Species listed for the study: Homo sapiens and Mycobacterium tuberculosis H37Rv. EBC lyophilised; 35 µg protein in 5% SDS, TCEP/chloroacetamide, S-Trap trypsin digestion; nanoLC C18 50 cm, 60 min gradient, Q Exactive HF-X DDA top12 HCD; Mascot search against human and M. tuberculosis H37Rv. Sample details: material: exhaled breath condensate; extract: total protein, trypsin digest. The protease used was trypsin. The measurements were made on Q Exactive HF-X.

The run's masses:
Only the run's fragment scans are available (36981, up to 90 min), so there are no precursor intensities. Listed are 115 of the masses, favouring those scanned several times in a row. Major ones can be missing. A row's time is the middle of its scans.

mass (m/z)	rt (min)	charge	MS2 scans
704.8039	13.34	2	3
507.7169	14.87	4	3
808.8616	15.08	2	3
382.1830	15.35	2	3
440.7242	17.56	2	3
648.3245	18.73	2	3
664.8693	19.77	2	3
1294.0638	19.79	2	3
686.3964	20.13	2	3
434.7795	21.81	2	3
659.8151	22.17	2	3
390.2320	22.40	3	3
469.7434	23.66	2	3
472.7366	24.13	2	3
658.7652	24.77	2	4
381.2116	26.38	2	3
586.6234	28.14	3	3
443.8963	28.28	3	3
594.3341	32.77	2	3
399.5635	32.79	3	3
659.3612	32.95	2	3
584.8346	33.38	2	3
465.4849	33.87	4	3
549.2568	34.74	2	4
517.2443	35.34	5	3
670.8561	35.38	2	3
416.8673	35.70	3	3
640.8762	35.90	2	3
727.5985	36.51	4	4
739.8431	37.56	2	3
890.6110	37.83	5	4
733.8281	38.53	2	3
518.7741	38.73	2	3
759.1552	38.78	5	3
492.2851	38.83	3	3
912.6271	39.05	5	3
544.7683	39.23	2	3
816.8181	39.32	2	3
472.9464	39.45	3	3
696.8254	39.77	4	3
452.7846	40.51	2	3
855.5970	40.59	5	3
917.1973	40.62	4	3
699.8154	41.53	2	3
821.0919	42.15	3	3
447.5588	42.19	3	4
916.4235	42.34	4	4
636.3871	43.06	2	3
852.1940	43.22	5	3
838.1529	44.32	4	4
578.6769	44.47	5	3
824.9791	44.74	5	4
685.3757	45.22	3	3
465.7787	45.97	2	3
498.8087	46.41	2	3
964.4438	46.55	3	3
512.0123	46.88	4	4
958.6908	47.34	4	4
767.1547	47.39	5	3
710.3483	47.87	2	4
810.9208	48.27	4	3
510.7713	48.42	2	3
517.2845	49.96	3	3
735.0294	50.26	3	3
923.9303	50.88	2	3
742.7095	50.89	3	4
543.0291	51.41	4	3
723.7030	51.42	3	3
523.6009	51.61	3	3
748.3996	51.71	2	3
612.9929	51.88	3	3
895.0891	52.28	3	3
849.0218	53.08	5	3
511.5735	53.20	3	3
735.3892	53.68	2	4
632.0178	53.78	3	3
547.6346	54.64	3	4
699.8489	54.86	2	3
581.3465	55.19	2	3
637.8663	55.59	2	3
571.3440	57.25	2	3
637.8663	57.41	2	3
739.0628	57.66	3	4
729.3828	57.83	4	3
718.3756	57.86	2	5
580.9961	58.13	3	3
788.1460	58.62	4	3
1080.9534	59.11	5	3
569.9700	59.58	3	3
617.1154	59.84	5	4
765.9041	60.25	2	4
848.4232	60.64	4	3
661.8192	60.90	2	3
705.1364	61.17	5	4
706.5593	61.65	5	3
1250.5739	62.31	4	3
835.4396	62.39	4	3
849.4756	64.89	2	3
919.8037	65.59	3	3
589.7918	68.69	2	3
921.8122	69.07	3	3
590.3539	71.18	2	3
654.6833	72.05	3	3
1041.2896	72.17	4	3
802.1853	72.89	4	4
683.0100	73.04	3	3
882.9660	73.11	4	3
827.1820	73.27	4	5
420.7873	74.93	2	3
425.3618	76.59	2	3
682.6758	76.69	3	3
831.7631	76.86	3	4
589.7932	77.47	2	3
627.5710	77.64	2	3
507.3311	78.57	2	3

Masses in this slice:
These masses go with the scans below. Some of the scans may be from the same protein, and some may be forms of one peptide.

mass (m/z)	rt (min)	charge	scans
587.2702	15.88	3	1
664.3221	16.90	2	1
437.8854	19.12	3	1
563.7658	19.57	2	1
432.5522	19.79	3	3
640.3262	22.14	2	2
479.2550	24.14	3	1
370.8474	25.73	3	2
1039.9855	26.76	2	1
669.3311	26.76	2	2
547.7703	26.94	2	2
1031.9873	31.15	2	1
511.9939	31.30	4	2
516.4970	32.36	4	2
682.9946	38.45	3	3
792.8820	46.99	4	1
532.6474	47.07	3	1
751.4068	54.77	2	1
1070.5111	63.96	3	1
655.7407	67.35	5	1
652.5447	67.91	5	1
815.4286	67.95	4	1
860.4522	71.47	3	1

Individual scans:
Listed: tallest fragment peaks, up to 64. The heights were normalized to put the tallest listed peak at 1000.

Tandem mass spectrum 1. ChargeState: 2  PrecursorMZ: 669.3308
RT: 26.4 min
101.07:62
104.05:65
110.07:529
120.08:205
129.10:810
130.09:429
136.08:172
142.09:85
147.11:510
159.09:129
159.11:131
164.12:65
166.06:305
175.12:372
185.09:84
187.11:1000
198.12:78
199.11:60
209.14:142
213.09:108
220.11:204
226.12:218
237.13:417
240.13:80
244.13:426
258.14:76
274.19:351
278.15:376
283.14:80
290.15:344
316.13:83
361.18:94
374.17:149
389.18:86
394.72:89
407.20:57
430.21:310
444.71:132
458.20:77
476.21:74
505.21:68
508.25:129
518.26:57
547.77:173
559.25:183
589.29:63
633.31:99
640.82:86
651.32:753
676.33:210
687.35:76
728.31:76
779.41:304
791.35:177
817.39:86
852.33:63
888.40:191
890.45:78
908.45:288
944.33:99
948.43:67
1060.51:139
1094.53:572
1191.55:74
Match: GK[Carboxymethyl]WEKPFEMK, 0.75
Annotated peaks:
104.05: immonium M
120.08: immonium F
129.10: y1-18
130.09: y1-17
147.11: y1
159.09: immonium W
226.12: b2-18
240.13: int EK-18
244.13: b2
258.14: int EK
278.15: y2
316.13: int WE
374.17: int PFE
389.18: y3-18
407.20: y3
430.21: b3
505.21: int PFEM
547.77: y8^2
559.25: b4
633.31: y5-18
640.82: y9^2
651.32: y5
687.35: b5
779.41: y6
890.45: y7-18
908.45: y7
1060.51: b8
1094.53: y8
1191.55: b9

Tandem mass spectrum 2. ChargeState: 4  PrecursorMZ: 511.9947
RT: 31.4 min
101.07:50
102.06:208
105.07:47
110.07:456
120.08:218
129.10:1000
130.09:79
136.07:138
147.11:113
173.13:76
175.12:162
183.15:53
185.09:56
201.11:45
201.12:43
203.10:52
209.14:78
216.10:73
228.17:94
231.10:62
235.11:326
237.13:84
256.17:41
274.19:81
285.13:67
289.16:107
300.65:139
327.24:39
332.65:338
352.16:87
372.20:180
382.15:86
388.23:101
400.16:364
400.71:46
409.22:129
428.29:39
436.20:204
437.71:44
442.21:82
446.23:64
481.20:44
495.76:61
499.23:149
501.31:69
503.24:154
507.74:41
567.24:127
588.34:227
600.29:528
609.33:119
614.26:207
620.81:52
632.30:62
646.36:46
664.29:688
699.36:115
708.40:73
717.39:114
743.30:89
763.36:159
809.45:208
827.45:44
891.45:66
Match: DFHVDEQT[Dehydrated]TVKVPMM[Oxidation]NR, 0.40; DFHVDEQTT[Dehydrated]VKVPMM[Oxidation]NR, 0.40
Annotated peaks under the best match:
101.07: immonium Q
102.06: immonium E
110.07: immonium H
120.08: immonium F
173.13: int TV-28
175.12: y1
185.09: int T[Dehydrated]T
201.12: int TV
209.14: int HV-28
228.17: int VK
235.11: a2
237.13: int HV
285.13: int FH
289.16: y2
300.65: y5-64^2
327.24: int VKV
332.65: y5^2
352.16: int HVD
372.20: y3-64
382.15: b3-18
400.16: b3
428.29: int TVKV
436.20: y3
446.23: y7^2
481.20: int HVDE
495.76: y8^2
499.23: b4
503.24: y4-64
507.74: precursor-17^4
567.24: y4
600.29: y5-64
614.26: b5
664.29: y5
699.36: y6-64
743.30: b6
763.36: y6
827.45: y7-64
891.45: y7

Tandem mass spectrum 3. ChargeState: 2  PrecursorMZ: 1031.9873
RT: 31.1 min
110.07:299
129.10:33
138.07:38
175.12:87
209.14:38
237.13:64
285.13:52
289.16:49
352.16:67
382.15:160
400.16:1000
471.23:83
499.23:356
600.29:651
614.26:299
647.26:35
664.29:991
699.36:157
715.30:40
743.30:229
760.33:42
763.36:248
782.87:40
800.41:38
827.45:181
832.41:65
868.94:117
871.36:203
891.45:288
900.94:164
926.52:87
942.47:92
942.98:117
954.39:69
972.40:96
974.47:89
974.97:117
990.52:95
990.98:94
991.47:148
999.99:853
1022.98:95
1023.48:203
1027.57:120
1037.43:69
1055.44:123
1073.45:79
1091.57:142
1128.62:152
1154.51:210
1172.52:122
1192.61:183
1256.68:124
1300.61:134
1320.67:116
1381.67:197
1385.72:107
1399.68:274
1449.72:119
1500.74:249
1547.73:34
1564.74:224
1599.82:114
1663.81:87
Match: DFHVDEQTTVKVPMM[Oxidation]NR, 0.60; DFHVDEQTTVKVPM[Oxidation]MNR, 0.40
Annotated peaks under the best match:
110.07: immonium H
175.12: y1
209.14: int HV-28
237.13: int HV
285.13: int FH
289.16: y2
352.16: int HVD
382.15: b3-18
400.16: b3
471.23: a4
499.23: b4
600.29: y5-64
614.26: b5
647.26: y5-17
664.29: y5
699.36: y6-64
715.30: a6
743.30: b6
763.36: y6
782.87: y13^2
800.41: y14-64^2
827.45: y7-64
832.41: y14^2
868.94: y15-64^2
871.36: b7
891.45: y7
900.94: y15^2
926.52: y8-64
942.47: y16-64^2
942.98: y16-64^2 13C
954.39: b8-18
972.40: b8
974.47: y16^2
974.97: y16^2 13C
990.52: y8
999.99: precursor-64^2
1022.98: precursor-18^2
1023.48: precursor-17^2
1027.57: y9-64
1055.44: b9-18
1073.45: b9
1091.57: y9
1128.62: y10-64
1154.51: b10-18
1172.52: b10
1192.61: y10
1256.68: y11-64
1300.61: b11
1320.67: y11
1381.67: b12-18
1385.72: y12-64
1399.68: b12
1449.72: y12
1500.74: y13-64
1547.73: y13-17
1564.74: y13
1599.82: y14-64
1663.81: y14

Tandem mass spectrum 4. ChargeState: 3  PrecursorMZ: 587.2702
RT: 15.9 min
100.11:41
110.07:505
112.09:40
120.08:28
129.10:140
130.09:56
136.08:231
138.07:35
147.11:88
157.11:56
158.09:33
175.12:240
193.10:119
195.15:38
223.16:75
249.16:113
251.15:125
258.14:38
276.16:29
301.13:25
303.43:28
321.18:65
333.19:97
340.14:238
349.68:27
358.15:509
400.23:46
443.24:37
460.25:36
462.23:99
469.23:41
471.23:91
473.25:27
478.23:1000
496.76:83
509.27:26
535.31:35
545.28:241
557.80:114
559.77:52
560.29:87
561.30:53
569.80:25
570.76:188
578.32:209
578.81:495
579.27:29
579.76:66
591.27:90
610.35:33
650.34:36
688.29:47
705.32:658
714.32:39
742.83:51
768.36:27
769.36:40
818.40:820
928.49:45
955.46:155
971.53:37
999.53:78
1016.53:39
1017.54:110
Match: PNC[Carbamidomethyl]GRGYHLNEEGTR, 0.99
Source protein: Fibulin-1 (FBLN1, P23142)
Annotated peaks:
110.07: immonium H
112.09: immonium R-17
136.08: immonium Y
157.11: y1-18
158.09: y1-17
175.12: y1
223.16: int HL-28
251.15: int HL
301.13: int YH
333.19: y3
358.15: int GYH
462.23: y4
469.23: y8-18^2
471.23: int GYHL
478.23: y8^2
559.77: y9^2
579.27: y10-18^2
579.76: y10-17^2
591.27: y5
688.29: y6-17
705.32: y6
742.83: b13^2
818.40: y7
955.46: y8

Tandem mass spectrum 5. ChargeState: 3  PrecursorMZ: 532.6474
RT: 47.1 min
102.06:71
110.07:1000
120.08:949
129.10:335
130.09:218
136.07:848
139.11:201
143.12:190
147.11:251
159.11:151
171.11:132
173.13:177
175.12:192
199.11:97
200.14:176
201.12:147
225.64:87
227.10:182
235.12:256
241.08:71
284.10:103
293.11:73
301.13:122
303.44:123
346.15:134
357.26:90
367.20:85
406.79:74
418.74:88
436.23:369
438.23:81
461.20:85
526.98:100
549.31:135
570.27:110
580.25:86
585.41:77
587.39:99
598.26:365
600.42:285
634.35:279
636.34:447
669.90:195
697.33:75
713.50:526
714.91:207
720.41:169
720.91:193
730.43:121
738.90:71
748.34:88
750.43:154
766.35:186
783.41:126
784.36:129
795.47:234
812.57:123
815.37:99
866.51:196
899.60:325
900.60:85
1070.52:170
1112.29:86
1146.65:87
Match: HPEYAVSVLLRLAK, 0.99
Annotated peaks:
102.06: immonium E
110.07: immonium H
129.10: y1-18
130.09: y1-17
136.07: immonium Y
143.12: int AV-28
147.11: y1
171.11: int AV
199.11: int PE-28
200.14: y2-18
201.12: y2-17
227.10: int PE
235.12: b2
293.11: int EY
346.15: b3-18
357.26: y6^2
406.79: y7^2
461.20: int PEYA
570.27: a5
580.25: b5-18
598.26: b5
600.42: y5
697.33: b6
713.50: y6
766.35: b7-18
784.36: b7
812.57: y7
899.60: y8
Another precursor seems to contribute: NLYHSEAFSINFR, 3+, precursor 533.26. Ions: y1 175.12, y3 436.23, y4 549.31, y5 636.34, y6 783.41, b7 815.37, y9 1070.52

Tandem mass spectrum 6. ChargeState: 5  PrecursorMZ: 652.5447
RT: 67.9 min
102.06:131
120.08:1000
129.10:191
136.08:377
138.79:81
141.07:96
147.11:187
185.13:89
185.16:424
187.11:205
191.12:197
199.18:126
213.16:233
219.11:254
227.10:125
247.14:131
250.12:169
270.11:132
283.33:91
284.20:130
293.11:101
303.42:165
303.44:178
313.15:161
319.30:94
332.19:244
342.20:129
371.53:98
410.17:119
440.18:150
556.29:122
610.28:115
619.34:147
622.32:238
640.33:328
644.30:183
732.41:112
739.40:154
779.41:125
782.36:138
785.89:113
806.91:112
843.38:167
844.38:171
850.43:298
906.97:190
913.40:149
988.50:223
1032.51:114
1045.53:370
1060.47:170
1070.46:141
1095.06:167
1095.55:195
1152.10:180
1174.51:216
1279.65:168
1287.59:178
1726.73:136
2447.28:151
Match: VLDPNTVFALVNYISFK[Carboxymethyl]GKWEKPFEMK, 0.35
Annotated peaks:
102.06: immonium E
120.08: immonium F
129.10: y1-18
136.08: immonium Y
147.11: y1
185.13: int AL
185.16: a2
191.12: int FA-28
213.16: b2
219.11: int FA
247.14: int VF
284.20: int ALV
313.15: int PNT
622.32: b6-18
640.33: b6
739.40: b7
779.41: y6
806.91: y12^2
850.43: y13^2
906.97: y14^2
988.50: y15^2
1045.53: y16^2
1095.06: y17^2
1279.65: y10

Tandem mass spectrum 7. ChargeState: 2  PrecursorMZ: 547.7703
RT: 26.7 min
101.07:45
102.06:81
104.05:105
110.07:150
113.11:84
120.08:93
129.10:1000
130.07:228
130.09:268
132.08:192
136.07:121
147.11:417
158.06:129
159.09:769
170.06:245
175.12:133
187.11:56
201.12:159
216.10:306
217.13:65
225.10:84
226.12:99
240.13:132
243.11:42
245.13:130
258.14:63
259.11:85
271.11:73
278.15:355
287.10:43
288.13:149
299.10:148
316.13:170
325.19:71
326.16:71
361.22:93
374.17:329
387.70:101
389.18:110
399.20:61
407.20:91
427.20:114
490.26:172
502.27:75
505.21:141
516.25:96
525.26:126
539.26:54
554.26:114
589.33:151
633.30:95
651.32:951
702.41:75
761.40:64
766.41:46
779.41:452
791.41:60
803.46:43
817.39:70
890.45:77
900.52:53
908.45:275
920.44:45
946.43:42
Match: WEKPFEMK, 0.99
Annotated peaks:
102.06: immonium E
104.05: immonium M
120.08: immonium F
129.10: y1-18
130.09: y1-17
147.11: y1
159.09: immonium W
217.13: int PF-28
240.13: int EK-18
245.13: int PF
258.14: int EK
278.15: y2
288.13: a2
316.13: b2
326.16: y5^2
374.17: int PFE
389.18: y3-18
407.20: y3
427.20: b3-17
502.27: int EKPF
505.21: int PFEM
539.26: precursor-17^2
554.26: y4
633.30: y5-18
651.32: y5
761.40: y6-18
779.41: y6
817.39: b6
890.45: y7-18
908.45: y7

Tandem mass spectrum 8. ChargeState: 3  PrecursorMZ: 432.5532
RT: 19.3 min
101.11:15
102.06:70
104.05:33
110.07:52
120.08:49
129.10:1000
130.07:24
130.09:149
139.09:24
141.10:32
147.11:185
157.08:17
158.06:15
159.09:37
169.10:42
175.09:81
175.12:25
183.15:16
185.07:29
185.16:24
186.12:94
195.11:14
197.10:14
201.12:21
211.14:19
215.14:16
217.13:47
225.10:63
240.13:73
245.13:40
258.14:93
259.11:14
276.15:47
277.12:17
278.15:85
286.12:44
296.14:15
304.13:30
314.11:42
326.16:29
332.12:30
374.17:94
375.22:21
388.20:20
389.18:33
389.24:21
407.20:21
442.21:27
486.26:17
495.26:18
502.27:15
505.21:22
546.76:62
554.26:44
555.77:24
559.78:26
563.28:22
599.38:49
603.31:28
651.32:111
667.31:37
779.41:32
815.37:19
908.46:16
Relative to scan 7, this peptide measures about 201.11 Da heavier. Shared peaks include scan 7's y1, y2, y3, y4, y5, y5^2, y6 and y7.
Match: GKW[Oxidation]EKPFEMK, 0.90
Annotated peaks:
101.11: immonium K
102.06: immonium E
104.05: immonium M
120.08: immonium F
129.10: y1-18
130.09: y1-17
147.11: y1
159.09: immonium W
169.10: b2-17
186.12: b2
278.15: y2
326.16: y5^2
374.17: int PFE
388.20: b3
389.18: y3-18
407.20: y3
502.27: int EKPF
505.21: int PFEM
546.76: y8-18^2
554.26: y4
555.77: y8^2
651.32: y5
779.41: y6
908.46: y7

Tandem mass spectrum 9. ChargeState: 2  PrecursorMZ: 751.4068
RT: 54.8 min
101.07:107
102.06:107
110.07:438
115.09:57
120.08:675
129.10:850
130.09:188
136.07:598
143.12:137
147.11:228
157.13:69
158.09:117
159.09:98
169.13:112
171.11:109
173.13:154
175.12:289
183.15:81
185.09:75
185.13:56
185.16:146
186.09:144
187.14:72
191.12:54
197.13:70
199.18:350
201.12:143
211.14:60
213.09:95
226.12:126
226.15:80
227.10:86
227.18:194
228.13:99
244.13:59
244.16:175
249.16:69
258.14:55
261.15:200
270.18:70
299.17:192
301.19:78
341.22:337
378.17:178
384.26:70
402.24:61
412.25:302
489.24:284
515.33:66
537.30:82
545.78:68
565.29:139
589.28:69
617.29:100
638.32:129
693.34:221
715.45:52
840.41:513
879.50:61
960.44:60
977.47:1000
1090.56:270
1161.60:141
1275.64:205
Match: LLNAIHFQGFWR, 0.99
Annotated peaks:
101.07: immonium Q
110.07: immonium H
120.08: immonium F
157.13: int AI-28
158.09: y1-17
159.09: immonium W
175.12: y1
185.13: int AI
186.09: int NA
199.18: a2
227.18: b2
228.13: int LN
299.17: int LNA
341.22: b3
384.26: a4
412.25: b4
489.24: y7^2
545.78: y8^2
565.29: y4
638.32: y10^2
693.34: y5
840.41: y6
960.44: y7-17
977.47: y7
1090.56: y8
1161.60: y9
1275.64: y10

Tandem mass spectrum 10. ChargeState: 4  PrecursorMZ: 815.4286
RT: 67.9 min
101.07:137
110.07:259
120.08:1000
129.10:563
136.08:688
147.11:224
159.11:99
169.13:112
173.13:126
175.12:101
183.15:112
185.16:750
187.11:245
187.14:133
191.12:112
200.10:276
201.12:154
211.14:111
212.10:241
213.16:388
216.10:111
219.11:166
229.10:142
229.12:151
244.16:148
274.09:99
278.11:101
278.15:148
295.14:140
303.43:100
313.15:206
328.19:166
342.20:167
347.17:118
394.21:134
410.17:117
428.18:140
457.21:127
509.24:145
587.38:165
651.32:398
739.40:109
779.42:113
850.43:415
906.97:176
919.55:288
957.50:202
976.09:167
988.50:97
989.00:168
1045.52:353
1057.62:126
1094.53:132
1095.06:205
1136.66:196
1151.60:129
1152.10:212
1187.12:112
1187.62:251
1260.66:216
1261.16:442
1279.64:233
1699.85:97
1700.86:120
Against scan 7, the neutral mass is about 2164.16 Da heavier. Shared peaks include that scan's y1, y2, y5 and y6.
Match: VLDPNTVFALVNYISFK[Carboxymethyl]GKWEKPFEMK, 0.70
Annotated peaks:
120.08: immonium F
129.10: y1-18
136.08: immonium Y
147.11: y1
173.13: int TV-28
185.16: a2
191.12: int FA-28
201.12: int TV
212.10: int PN
213.16: b2
216.10: int NT
219.11: int FA
229.12: int LD
278.11: int NY
278.15: y2
295.14: int PNT-18
313.15: int PNT
328.19: b3
428.18: int DPNT
651.32: y5
739.40: b7
779.42: y6
850.43: y13^2
906.97: y14^2
957.50: b9
988.50: y15^2
989.00: y15^2 13C
1045.52: y16^2
1094.53: y8
1095.06: y17^2
1151.60: y18^2
1152.10: y18^2 13C
1187.12: y19^2
1187.62: y19^2 13C
1260.66: y20^2
1261.16: y20^2 13C
1279.64: y10
1699.85: y13
1700.86: y13 13C

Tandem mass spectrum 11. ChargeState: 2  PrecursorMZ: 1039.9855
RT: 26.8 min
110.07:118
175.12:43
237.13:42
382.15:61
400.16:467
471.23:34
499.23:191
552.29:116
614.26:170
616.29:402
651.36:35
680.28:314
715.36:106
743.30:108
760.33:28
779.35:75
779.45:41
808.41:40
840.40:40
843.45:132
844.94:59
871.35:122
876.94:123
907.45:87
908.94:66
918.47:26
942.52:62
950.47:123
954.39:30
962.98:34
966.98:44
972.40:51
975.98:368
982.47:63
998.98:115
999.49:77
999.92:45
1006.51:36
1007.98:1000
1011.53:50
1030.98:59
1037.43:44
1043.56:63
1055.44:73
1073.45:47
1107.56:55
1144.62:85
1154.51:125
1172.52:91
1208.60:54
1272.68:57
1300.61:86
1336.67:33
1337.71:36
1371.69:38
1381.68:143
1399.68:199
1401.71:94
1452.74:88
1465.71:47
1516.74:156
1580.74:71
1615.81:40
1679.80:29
Match: DFHVDEQTTVKVPM[Oxidation]M[Oxidation]NR, 0.99
Annotated peaks:
110.07: immonium H
175.12: y1
237.13: int HV
382.15: b3-18
400.16: b3
471.23: a4
499.23: b4
614.26: b5
616.29: y5-64
680.28: y5
715.36: y6-64
743.30: b6
779.35: y6
808.41: y14-64^2
840.40: y14^2
843.45: y7-64
871.35: b7
876.94: y15-64^2
907.45: y7
908.94: y15^2
942.52: y8-64
950.47: y16-64^2
954.39: b8-18
972.40: b8
982.47: y16^2
1006.51: y8
1007.98: precursor-64^2
1030.98: precursor-18^2
1043.56: y9-64
1055.44: b9-18
1073.45: b9
1107.56: y9
1154.51: b10-18
1172.52: b10
1208.60: y10
1272.68: y11-64
1300.61: b11
1336.67: y11
1371.69: a12
1381.68: b12-18
1399.68: b12
1401.71: y12-64
1465.71: y12
1516.74: y13-64
1580.74: y13
1615.81: y14-64
1679.80: y14

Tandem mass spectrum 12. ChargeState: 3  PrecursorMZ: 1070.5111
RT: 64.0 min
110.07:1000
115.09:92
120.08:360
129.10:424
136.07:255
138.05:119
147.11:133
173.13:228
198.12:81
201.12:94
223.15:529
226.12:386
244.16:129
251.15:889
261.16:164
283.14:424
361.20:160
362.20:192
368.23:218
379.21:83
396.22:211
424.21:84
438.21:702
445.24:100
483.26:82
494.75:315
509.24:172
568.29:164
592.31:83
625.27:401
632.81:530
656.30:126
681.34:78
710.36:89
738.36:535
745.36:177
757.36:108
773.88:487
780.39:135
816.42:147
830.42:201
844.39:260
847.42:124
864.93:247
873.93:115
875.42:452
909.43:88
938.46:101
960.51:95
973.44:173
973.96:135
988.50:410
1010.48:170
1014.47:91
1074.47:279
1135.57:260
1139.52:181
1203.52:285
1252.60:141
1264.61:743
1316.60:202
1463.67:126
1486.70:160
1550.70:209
Match: HLQMDIHIFEPQGISFLETESTFM[Oxidation]TNK, 0.99
Annotated peaks:
110.07: immonium H
120.08: immonium F
129.10: y1-18
147.11: y1
173.13: int IS-28
198.12: int PQ-28
201.12: int IS
223.15: a2
226.12: int PQ
251.15: b2
261.16: y2
283.14: int PQG
361.20: b3-18
362.20: y3
379.21: b3
396.22: int PQGI
438.21: b7^2
445.24: y4-64
483.26: int PQGIS
494.75: b8^2
509.24: y4
568.29: b9^2
592.31: y5-64
625.27: b5
632.81: b10^2
656.30: y5
681.34: b11^2
710.36: a6
738.36: b6
745.36: b12^2
757.36: y6
773.88: b13^2
780.39: y7-64
830.42: b14^2
844.39: y7
847.42: a7
864.93: b15-18^2
873.93: b15^2
875.42: b7
909.43: y8-64
938.46: b16-18^2
960.51: a8
988.50: b8
1010.48: y9-64
1074.47: y9
1135.57: b9
1139.52: y10-64
1203.52: y10
1252.60: y11-64
1264.61: b10
1316.60: y11
1463.67: y12
1486.70: y13-64
1550.70: y13

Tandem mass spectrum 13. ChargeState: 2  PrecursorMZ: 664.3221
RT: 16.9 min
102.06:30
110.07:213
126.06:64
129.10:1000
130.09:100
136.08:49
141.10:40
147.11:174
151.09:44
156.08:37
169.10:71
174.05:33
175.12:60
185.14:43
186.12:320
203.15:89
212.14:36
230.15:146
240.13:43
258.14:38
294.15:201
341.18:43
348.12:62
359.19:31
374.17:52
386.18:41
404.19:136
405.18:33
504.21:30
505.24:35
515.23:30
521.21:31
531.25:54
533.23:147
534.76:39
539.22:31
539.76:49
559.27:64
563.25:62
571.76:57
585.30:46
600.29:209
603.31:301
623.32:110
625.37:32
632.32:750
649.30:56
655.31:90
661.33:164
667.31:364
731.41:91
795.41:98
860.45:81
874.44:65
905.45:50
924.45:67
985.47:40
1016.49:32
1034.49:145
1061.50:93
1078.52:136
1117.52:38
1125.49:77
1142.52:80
Against scan 8, the neutral mass is about 31.99 Da heavier. The peaks in common include scan 8's b2 and y1. Moved by the same mass, divided by the ion's charge: scan 8's y8^2 to 571.76.
Match: GKW[Dioxidation]EKPFEM[Oxidation]K, 0.90
Annotated peaks:
102.06: immonium E
129.10: y1-18
130.09: y1-17
147.11: y1
169.10: b2-17
186.12: b2
230.15: y2-64
294.15: y2
359.19: y3-64
374.17: int PFE
386.18: b3-18
404.19: b3
405.18: y3-18
505.24: a4
515.23: b4-18
521.21: int PFEM[Oxidation]
533.23: b4
539.76: y8-64^2
563.25: y8-17^2
571.76: y8^2
603.31: y5-64
632.32: precursor-64^2
649.30: y5-18
655.31: precursor-18^2
661.33: b5
667.31: y5
731.41: y6-64
795.41: y6
860.45: y7-64
905.45: b7
924.45: y7
1016.49: b8-18
1034.49: b8
1078.52: y8-64
1125.49: y8-17
1142.52: y8

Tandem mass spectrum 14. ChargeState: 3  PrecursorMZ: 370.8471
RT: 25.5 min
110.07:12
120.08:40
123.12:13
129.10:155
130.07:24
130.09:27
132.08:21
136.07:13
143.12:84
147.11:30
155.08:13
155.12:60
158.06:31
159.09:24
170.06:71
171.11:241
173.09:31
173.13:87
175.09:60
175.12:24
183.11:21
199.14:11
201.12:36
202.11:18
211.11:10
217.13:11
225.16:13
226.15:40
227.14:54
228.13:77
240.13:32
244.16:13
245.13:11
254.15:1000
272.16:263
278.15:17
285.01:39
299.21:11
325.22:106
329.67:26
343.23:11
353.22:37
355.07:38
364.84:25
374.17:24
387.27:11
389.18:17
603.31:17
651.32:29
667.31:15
Match: WEKP[Oxidation]FEMK, 0.15; W[Oxidation]EKPFEMK, 0.15
Annotated peaks under the best match:
120.08: immonium F
129.10: y1-18
130.09: y1-17
147.11: y1
159.09: immonium W
278.15: y2
364.84: precursor-18^3
389.18: y3-18
667.31: y5

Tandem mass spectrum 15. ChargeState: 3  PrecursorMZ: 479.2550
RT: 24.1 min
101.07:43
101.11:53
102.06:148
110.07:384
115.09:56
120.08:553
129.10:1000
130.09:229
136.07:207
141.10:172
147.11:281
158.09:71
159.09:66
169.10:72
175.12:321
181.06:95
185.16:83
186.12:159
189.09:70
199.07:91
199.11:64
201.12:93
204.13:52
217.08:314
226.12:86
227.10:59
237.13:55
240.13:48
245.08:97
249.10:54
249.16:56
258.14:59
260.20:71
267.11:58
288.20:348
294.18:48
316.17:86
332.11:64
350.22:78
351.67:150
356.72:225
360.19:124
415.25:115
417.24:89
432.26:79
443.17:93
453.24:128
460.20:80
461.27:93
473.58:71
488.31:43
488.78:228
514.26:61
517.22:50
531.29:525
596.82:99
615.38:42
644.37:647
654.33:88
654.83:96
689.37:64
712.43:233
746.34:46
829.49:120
Match: KDTDFK[Carbamidomethyl]LNELR, 0.90
Annotated peaks:
101.11: a1
102.06: immonium E
120.08: immonium F
158.09: y1-17
175.12: y1
189.09: int DT-28
199.07: int DT-18
217.08: int DT
226.12: b2-18
227.10: b2-17
288.20: y2
332.11: int DTD
415.25: y6^2
417.24: y3
443.17: b4-17
460.20: b4
473.58: precursor-17^3
488.78: y7^2
514.26: y4-17
531.29: y4
596.82: y9^2
644.37: y5
654.33: y10^2
654.83: y10^2 13C
829.49: y6

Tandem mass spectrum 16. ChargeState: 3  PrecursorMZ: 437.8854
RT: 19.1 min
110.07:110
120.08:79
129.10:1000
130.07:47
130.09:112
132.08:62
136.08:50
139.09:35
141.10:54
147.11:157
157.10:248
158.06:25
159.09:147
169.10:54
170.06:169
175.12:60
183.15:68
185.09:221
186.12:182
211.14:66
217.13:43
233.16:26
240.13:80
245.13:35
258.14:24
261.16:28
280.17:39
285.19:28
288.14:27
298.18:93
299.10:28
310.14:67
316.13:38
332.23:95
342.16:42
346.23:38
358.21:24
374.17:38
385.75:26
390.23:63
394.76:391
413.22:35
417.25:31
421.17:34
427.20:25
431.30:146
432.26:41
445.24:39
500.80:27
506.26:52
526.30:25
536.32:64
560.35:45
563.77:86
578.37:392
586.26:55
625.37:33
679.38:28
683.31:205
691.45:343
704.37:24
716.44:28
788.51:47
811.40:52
Relative to scan 13, the neutral mass is about 16.00 Da lighter. The peaks in common include scan 13's b2 and y1. Shifted by that mass, divided by the ion's charge: that scan's y8^2 to 563.77.
Match: GKWEKPFEM[Dioxidation]K, 0.90
Annotated peaks:
120.08: immonium F
129.10: y1-18
130.09: y1-17
147.11: y1
159.09: immonium W
169.10: b2-17
186.12: b2
310.14: y2
342.16: y5^2
374.17: int PFE
421.17: y3-18
563.77: y8^2
586.26: y4
683.31: y5
811.40: y6

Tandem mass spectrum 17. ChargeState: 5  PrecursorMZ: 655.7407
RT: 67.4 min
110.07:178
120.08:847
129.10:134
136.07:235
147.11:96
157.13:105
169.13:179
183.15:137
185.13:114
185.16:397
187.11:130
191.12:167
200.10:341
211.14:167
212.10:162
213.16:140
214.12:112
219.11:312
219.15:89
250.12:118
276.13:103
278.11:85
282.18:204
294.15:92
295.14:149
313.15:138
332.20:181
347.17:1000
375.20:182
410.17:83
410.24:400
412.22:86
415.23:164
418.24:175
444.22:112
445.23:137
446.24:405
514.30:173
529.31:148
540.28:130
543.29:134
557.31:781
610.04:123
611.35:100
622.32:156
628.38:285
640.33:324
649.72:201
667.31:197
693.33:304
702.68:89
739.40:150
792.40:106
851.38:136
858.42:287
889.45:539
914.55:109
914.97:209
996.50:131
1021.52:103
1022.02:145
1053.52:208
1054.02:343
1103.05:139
Match: VLDPNTVFALVNYISFK[Carboxymethyl]GKWEKPFEM[Oxidation]K, 0.15; VLDPNTVFALVNYISFKGKWEK[Carboxymethyl]PFEM[Oxidation]K, 0.10; VLDPNTVFALVNYISFKGK[Carboxymethyl]WEKPFEM[Oxidation]K, 0.10
Annotated peaks under the best match:
120.08: immonium F
129.10: y1-18
136.07: immonium Y
147.11: y1
185.16: a2
212.10: y3^2
213.16: b2
294.15: y2
295.14: int PNT-18
313.15: int PNT
332.20: int FAL
412.22: int PNTV
444.22: int KWE
622.32: b6-18
640.33: b6
667.31: y5
702.68: y16^3
739.40: b7
858.42: y13^2
914.97: y14^2
996.50: y15^2
1021.52: y25^3
1053.52: y16^2
1054.02: y16^2 13C
1103.05: y17^2

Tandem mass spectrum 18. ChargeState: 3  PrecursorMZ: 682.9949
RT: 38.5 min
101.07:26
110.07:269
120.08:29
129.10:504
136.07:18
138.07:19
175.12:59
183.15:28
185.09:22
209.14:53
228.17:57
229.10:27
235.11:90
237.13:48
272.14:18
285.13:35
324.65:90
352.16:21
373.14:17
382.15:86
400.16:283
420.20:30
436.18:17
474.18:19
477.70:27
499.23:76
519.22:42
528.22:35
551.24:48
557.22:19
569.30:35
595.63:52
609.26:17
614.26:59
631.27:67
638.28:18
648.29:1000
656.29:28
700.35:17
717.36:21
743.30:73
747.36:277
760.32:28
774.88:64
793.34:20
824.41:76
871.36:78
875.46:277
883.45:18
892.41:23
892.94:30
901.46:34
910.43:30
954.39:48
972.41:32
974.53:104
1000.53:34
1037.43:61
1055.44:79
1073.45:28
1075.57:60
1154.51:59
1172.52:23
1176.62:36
Relative to scan 11, the neutral mass is about 31.99 Da lighter. Recurring here: that scan's b4, b5, b6, b7, b8, b9, b10 and y1. Shifted by that mass: that scan's y5 to 648.29, y6 to 747.36, y7 to 875.46, y8 to 974.53, y9 to 1075.57.
Match: DFHVDEQTTVKVPMMNR, 0.99
Annotated peaks:
101.07: immonium Q
110.07: immonium H
120.08: immonium F
175.12: y1
209.14: int HV-28
228.17: int VK
229.10: int PM
235.11: a2
237.13: int HV
272.14: y2-17
285.13: int FH
324.65: y5^2
352.16: int HVD
373.14: int DEQ
382.15: b3-18
400.16: b3
420.20: y3
436.18: b7^2
474.18: int DEQT
477.70: b8-18^2
499.23: b4
528.22: b9-18^2
551.24: y4
595.63: y15^3
614.26: b5
631.27: y5-17
648.29: y5
700.35: b12^2
717.36: y12^2
743.30: b6
747.36: y6
774.88: y13^2
824.41: y14^2
871.36: b7
875.46: y7
892.94: y15^2
954.39: b8-18
972.41: b8
974.53: y8
1055.44: b9-18
1073.45: b9
1075.57: y9
1154.51: b10-18
1172.52: b10
1176.62: y10

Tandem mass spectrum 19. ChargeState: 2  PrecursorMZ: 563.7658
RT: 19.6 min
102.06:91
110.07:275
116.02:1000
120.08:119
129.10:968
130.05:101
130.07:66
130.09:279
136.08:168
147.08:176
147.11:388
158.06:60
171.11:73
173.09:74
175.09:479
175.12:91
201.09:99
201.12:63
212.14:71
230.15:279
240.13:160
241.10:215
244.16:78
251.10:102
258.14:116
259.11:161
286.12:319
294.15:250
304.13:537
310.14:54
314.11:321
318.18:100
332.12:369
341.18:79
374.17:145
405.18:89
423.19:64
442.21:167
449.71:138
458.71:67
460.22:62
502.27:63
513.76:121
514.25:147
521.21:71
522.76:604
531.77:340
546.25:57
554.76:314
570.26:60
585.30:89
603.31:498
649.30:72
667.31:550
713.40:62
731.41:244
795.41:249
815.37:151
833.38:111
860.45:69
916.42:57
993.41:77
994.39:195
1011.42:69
Match: EW[Oxidation]KPFEM[Oxidation]K, 0.45; W[Oxidation]EKPFEM[Oxidation]K, 0.30
Annotated peaks under the best match:
102.06: a1
120.08: immonium F
129.10: y1-18
130.09: y1-17
147.11: y1
230.15: y2-64
294.15: y2
304.13: a2
314.11: b2-18
332.12: b2
374.17: int PFE
405.18: y3-18
423.19: y3
442.21: b3-18
460.22: b3
502.27: int KPFE
521.21: int PFEM[Oxidation]
531.77: precursor-64^2
554.76: precursor-18^2
570.26: y4
603.31: y5-64
649.30: y5-18
667.31: y5
731.41: y6-64
795.41: y6
815.37: b6-18
833.38: b6
916.42: b7-64

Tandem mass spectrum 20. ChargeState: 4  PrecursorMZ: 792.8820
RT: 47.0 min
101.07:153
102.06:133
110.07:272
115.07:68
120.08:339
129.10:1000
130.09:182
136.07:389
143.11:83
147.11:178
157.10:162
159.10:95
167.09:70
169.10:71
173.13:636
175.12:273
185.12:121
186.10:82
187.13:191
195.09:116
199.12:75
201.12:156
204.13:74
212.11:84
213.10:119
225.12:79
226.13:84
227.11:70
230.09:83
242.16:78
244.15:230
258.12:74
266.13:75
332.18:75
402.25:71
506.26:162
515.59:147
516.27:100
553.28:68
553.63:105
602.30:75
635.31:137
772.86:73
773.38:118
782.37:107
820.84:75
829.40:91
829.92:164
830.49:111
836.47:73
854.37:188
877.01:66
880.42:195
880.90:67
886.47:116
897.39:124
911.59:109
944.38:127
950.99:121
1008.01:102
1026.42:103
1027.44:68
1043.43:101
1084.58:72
Match: MRLEKEIETYHN[Deamidated]LLEGGQEDFESSGAGK, 0.75
Source protein: Keratin, type I cytoskeletal 9 (KRT9, P35527) (or a close relative), if the peptide is right
Annotated peaks:
102.06: immonium E
110.07: immonium H
120.08: immonium F
130.09: y1-17
136.07: immonium Y
201.12: b3^2
204.13: y2
506.26: y6
635.31: y7
773.38: b12^2
782.37: y8
829.92: b13^2
880.42: y24^3
886.47: b14^2
897.39: y9
950.99: b15^2
1008.01: b17^2

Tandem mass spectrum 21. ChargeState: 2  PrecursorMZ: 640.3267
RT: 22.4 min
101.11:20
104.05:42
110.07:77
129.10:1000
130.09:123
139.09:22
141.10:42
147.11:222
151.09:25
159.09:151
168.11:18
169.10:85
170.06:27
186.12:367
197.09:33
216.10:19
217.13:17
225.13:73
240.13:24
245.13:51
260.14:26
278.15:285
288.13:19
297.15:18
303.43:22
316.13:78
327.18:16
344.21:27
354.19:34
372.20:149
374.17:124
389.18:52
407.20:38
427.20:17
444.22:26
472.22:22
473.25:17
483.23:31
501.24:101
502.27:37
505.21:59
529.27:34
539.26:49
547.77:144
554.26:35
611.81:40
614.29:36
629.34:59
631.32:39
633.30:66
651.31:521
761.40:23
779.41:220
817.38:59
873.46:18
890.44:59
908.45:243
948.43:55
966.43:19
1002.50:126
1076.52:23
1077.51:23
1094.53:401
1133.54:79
Against scan 8, the neutral mass is about 16.00 Da lighter. Recurring here: scan 8's b2, y1, y2, y3, y4, y5, y6 and y7. Moved by the same mass, divided by the ion's charge: that scan's b3 to 372.20, y8^2 to 547.77.
Match: GKWEKPFEMK, 0.99
Annotated peaks:
101.11: immonium K
104.05: immonium M
129.10: y1-18
130.09: y1-17
147.11: y1
159.09: immonium W
168.11: b2-18
169.10: b2-17
186.12: b2
217.13: int PF-28
245.13: int PF
260.14: y2-18
278.15: y2
288.13: int WE-28
316.13: int WE
344.21: a3
354.19: b3-18
372.20: b3
374.17: int PFE
389.18: y3-18
407.20: y3
444.22: int KWE
473.25: a4
483.23: b4-18
501.24: b4
502.27: int EKPF
505.21: int PFEM
539.26: y8-17^2
547.77: y8^2
554.26: y4
611.81: y9^2
629.34: b5
631.32: precursor-18^2
633.30: y5-18
651.31: y5
761.40: y6-18
779.41: y6
873.46: b7
890.44: y7-18
908.45: y7
1002.50: b8
1076.52: y8-18
1077.51: y8-17
1094.53: y8
1133.54: b9

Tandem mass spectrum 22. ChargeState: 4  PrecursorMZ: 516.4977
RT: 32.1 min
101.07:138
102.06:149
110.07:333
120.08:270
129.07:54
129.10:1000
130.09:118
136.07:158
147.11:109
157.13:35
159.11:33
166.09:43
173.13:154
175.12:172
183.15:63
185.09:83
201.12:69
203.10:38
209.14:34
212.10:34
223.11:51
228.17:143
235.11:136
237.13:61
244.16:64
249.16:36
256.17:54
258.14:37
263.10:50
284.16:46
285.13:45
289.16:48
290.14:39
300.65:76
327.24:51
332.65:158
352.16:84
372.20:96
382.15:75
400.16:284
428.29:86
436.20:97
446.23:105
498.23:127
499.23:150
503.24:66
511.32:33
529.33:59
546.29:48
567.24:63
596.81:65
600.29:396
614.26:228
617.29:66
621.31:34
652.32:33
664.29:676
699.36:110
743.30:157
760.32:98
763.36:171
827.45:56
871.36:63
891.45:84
Against scan 11, this peptide measures about 15.99 Da lighter. The peaks in common include scan 11's b3, b4, b5, b6, b7 and y1. Shifted by that mass: scan 11's y5 to 664.29, y6 to 763.36, y7 to 891.45.
Match: DFHVDEQTTVKVPMM[Oxidation]NR, 0.90; DFHVDEQTTVKVPM[Oxidation]MNR, 0.10
Annotated peaks under the best match:
101.07: immonium Q
102.06: immonium E
110.07: immonium H
120.08: immonium F
173.13: int TV-28
175.12: y1
185.09: int TT-18
201.12: int TV
203.10: int TT
209.14: int HV-28
228.17: int VK
235.11: a2
237.13: int HV
263.10: b2
285.13: int FH
289.16: y2
300.65: y5-64^2
327.24: int VKV
332.65: y5^2
352.16: int HVD
372.20: y3-64
382.15: b3-18
400.16: b3
428.29: int TVKV
436.20: y3
446.23: y7^2
499.23: b4
503.24: y4-64
546.29: y9^2
567.24: y4
596.81: y10^2
600.29: y5-64
614.26: b5
664.29: y5
699.36: y6-64
743.30: b6
763.36: y6
827.45: y7-64
871.36: b7
891.45: y7

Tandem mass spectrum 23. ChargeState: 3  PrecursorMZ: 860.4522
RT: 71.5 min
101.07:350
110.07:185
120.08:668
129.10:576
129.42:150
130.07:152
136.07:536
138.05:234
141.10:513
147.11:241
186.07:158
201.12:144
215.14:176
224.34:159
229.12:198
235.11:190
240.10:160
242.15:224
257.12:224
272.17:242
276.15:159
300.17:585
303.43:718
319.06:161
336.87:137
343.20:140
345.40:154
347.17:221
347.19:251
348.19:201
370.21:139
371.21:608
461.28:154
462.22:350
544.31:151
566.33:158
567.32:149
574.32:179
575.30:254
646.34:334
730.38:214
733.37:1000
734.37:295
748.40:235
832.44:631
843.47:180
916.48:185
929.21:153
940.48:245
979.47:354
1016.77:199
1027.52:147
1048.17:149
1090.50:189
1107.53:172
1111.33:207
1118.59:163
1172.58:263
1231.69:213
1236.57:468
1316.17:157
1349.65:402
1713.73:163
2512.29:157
Match: LWAYLTIQQLLEQM[Oxidation]VSALDAEK, 0.99
Annotated peaks:
101.07: immonium Q
129.10: y1-18
136.07: immonium Y
147.11: y1
201.12: int LD-28
215.14: int LT
229.12: int LD
235.11: int AY
242.15: int IQ
257.12: int QQ
272.17: a2
276.15: y2
300.17: b2
343.20: int TIQ
347.19: y3
348.19: int AYL
370.21: int IQQ
371.21: b3
462.22: y4
575.30: y5
646.34: y6
730.38: b6-18
733.37: y7
748.40: b6
832.44: y8
843.47: b7-18
916.48: y16^2
979.47: y9
1090.50: y10-17
1107.53: y10
1172.58: y11-64
1236.57: y11
1349.65: y12

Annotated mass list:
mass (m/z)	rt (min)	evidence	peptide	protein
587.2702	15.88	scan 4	PNC[Carbamidomethyl]GRGYHLNEEGTR	FBLN1
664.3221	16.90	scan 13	GKW[Dioxidation]EKPFEM[Oxidation]K	-
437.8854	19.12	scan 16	GKWEKPFEM[Dioxidation]K	-
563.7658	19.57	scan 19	EW[Oxidation]KPFEM[Oxidation]K (only a guess)	-
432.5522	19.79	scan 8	GKW[Oxidation]EKPFEMK	-
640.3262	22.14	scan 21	GKWEKPFEMK	-
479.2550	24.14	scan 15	KDTDFK[Carbamidomethyl]LNELR	-
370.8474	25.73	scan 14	WEKP[Oxidation]FEMK (only a guess)	-
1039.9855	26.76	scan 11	DFHVDEQTTVKVPM[Oxidation]M[Oxidation]NR	-
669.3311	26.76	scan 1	GK[Carboxymethyl]WEKPFEMK (uncertain)	-
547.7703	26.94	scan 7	WEKPFEMK	-
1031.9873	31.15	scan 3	DFHVDEQTTVKVPMM[Oxidation]NR (site uncertain)	-
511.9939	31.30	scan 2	DFHVDEQT[Dehydrated]TVKVPMM[Oxidation]NR (only a guess)	-
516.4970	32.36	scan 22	DFHVDEQTTVKVPMM[Oxidation]NR (site uncertain)	-
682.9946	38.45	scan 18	DFHVDEQTTVKVPMMNR	-
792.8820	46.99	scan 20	MRLEKEIETYHN[Deamidated]LLEGGQEDFESSGAGK (uncertain)	KRT9 (or a close relative), if the peptide is right
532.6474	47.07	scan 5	HPEYAVSVLLRLAK	-
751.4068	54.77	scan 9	LLNAIHFQGFWR	-
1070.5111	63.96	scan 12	HLQMDIHIFEPQGISFLETESTFM[Oxidation]TNK	-
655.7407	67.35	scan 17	VLDPNTVFALVNYISFK[Carboxymethyl]GKWEKPFEM[Oxidation]K (only a guess)	-
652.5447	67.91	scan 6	VLDPNTVFALVNYISFK[Carboxymethyl]GKWEKPFEMK (only a guess)	-
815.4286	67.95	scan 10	VLDPNTVFALVNYISFK[Carboxymethyl]GKWEKPFEMK (uncertain)	-
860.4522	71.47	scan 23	LWAYLTIQQLLEQM[Oxidation]VSALDAEK	-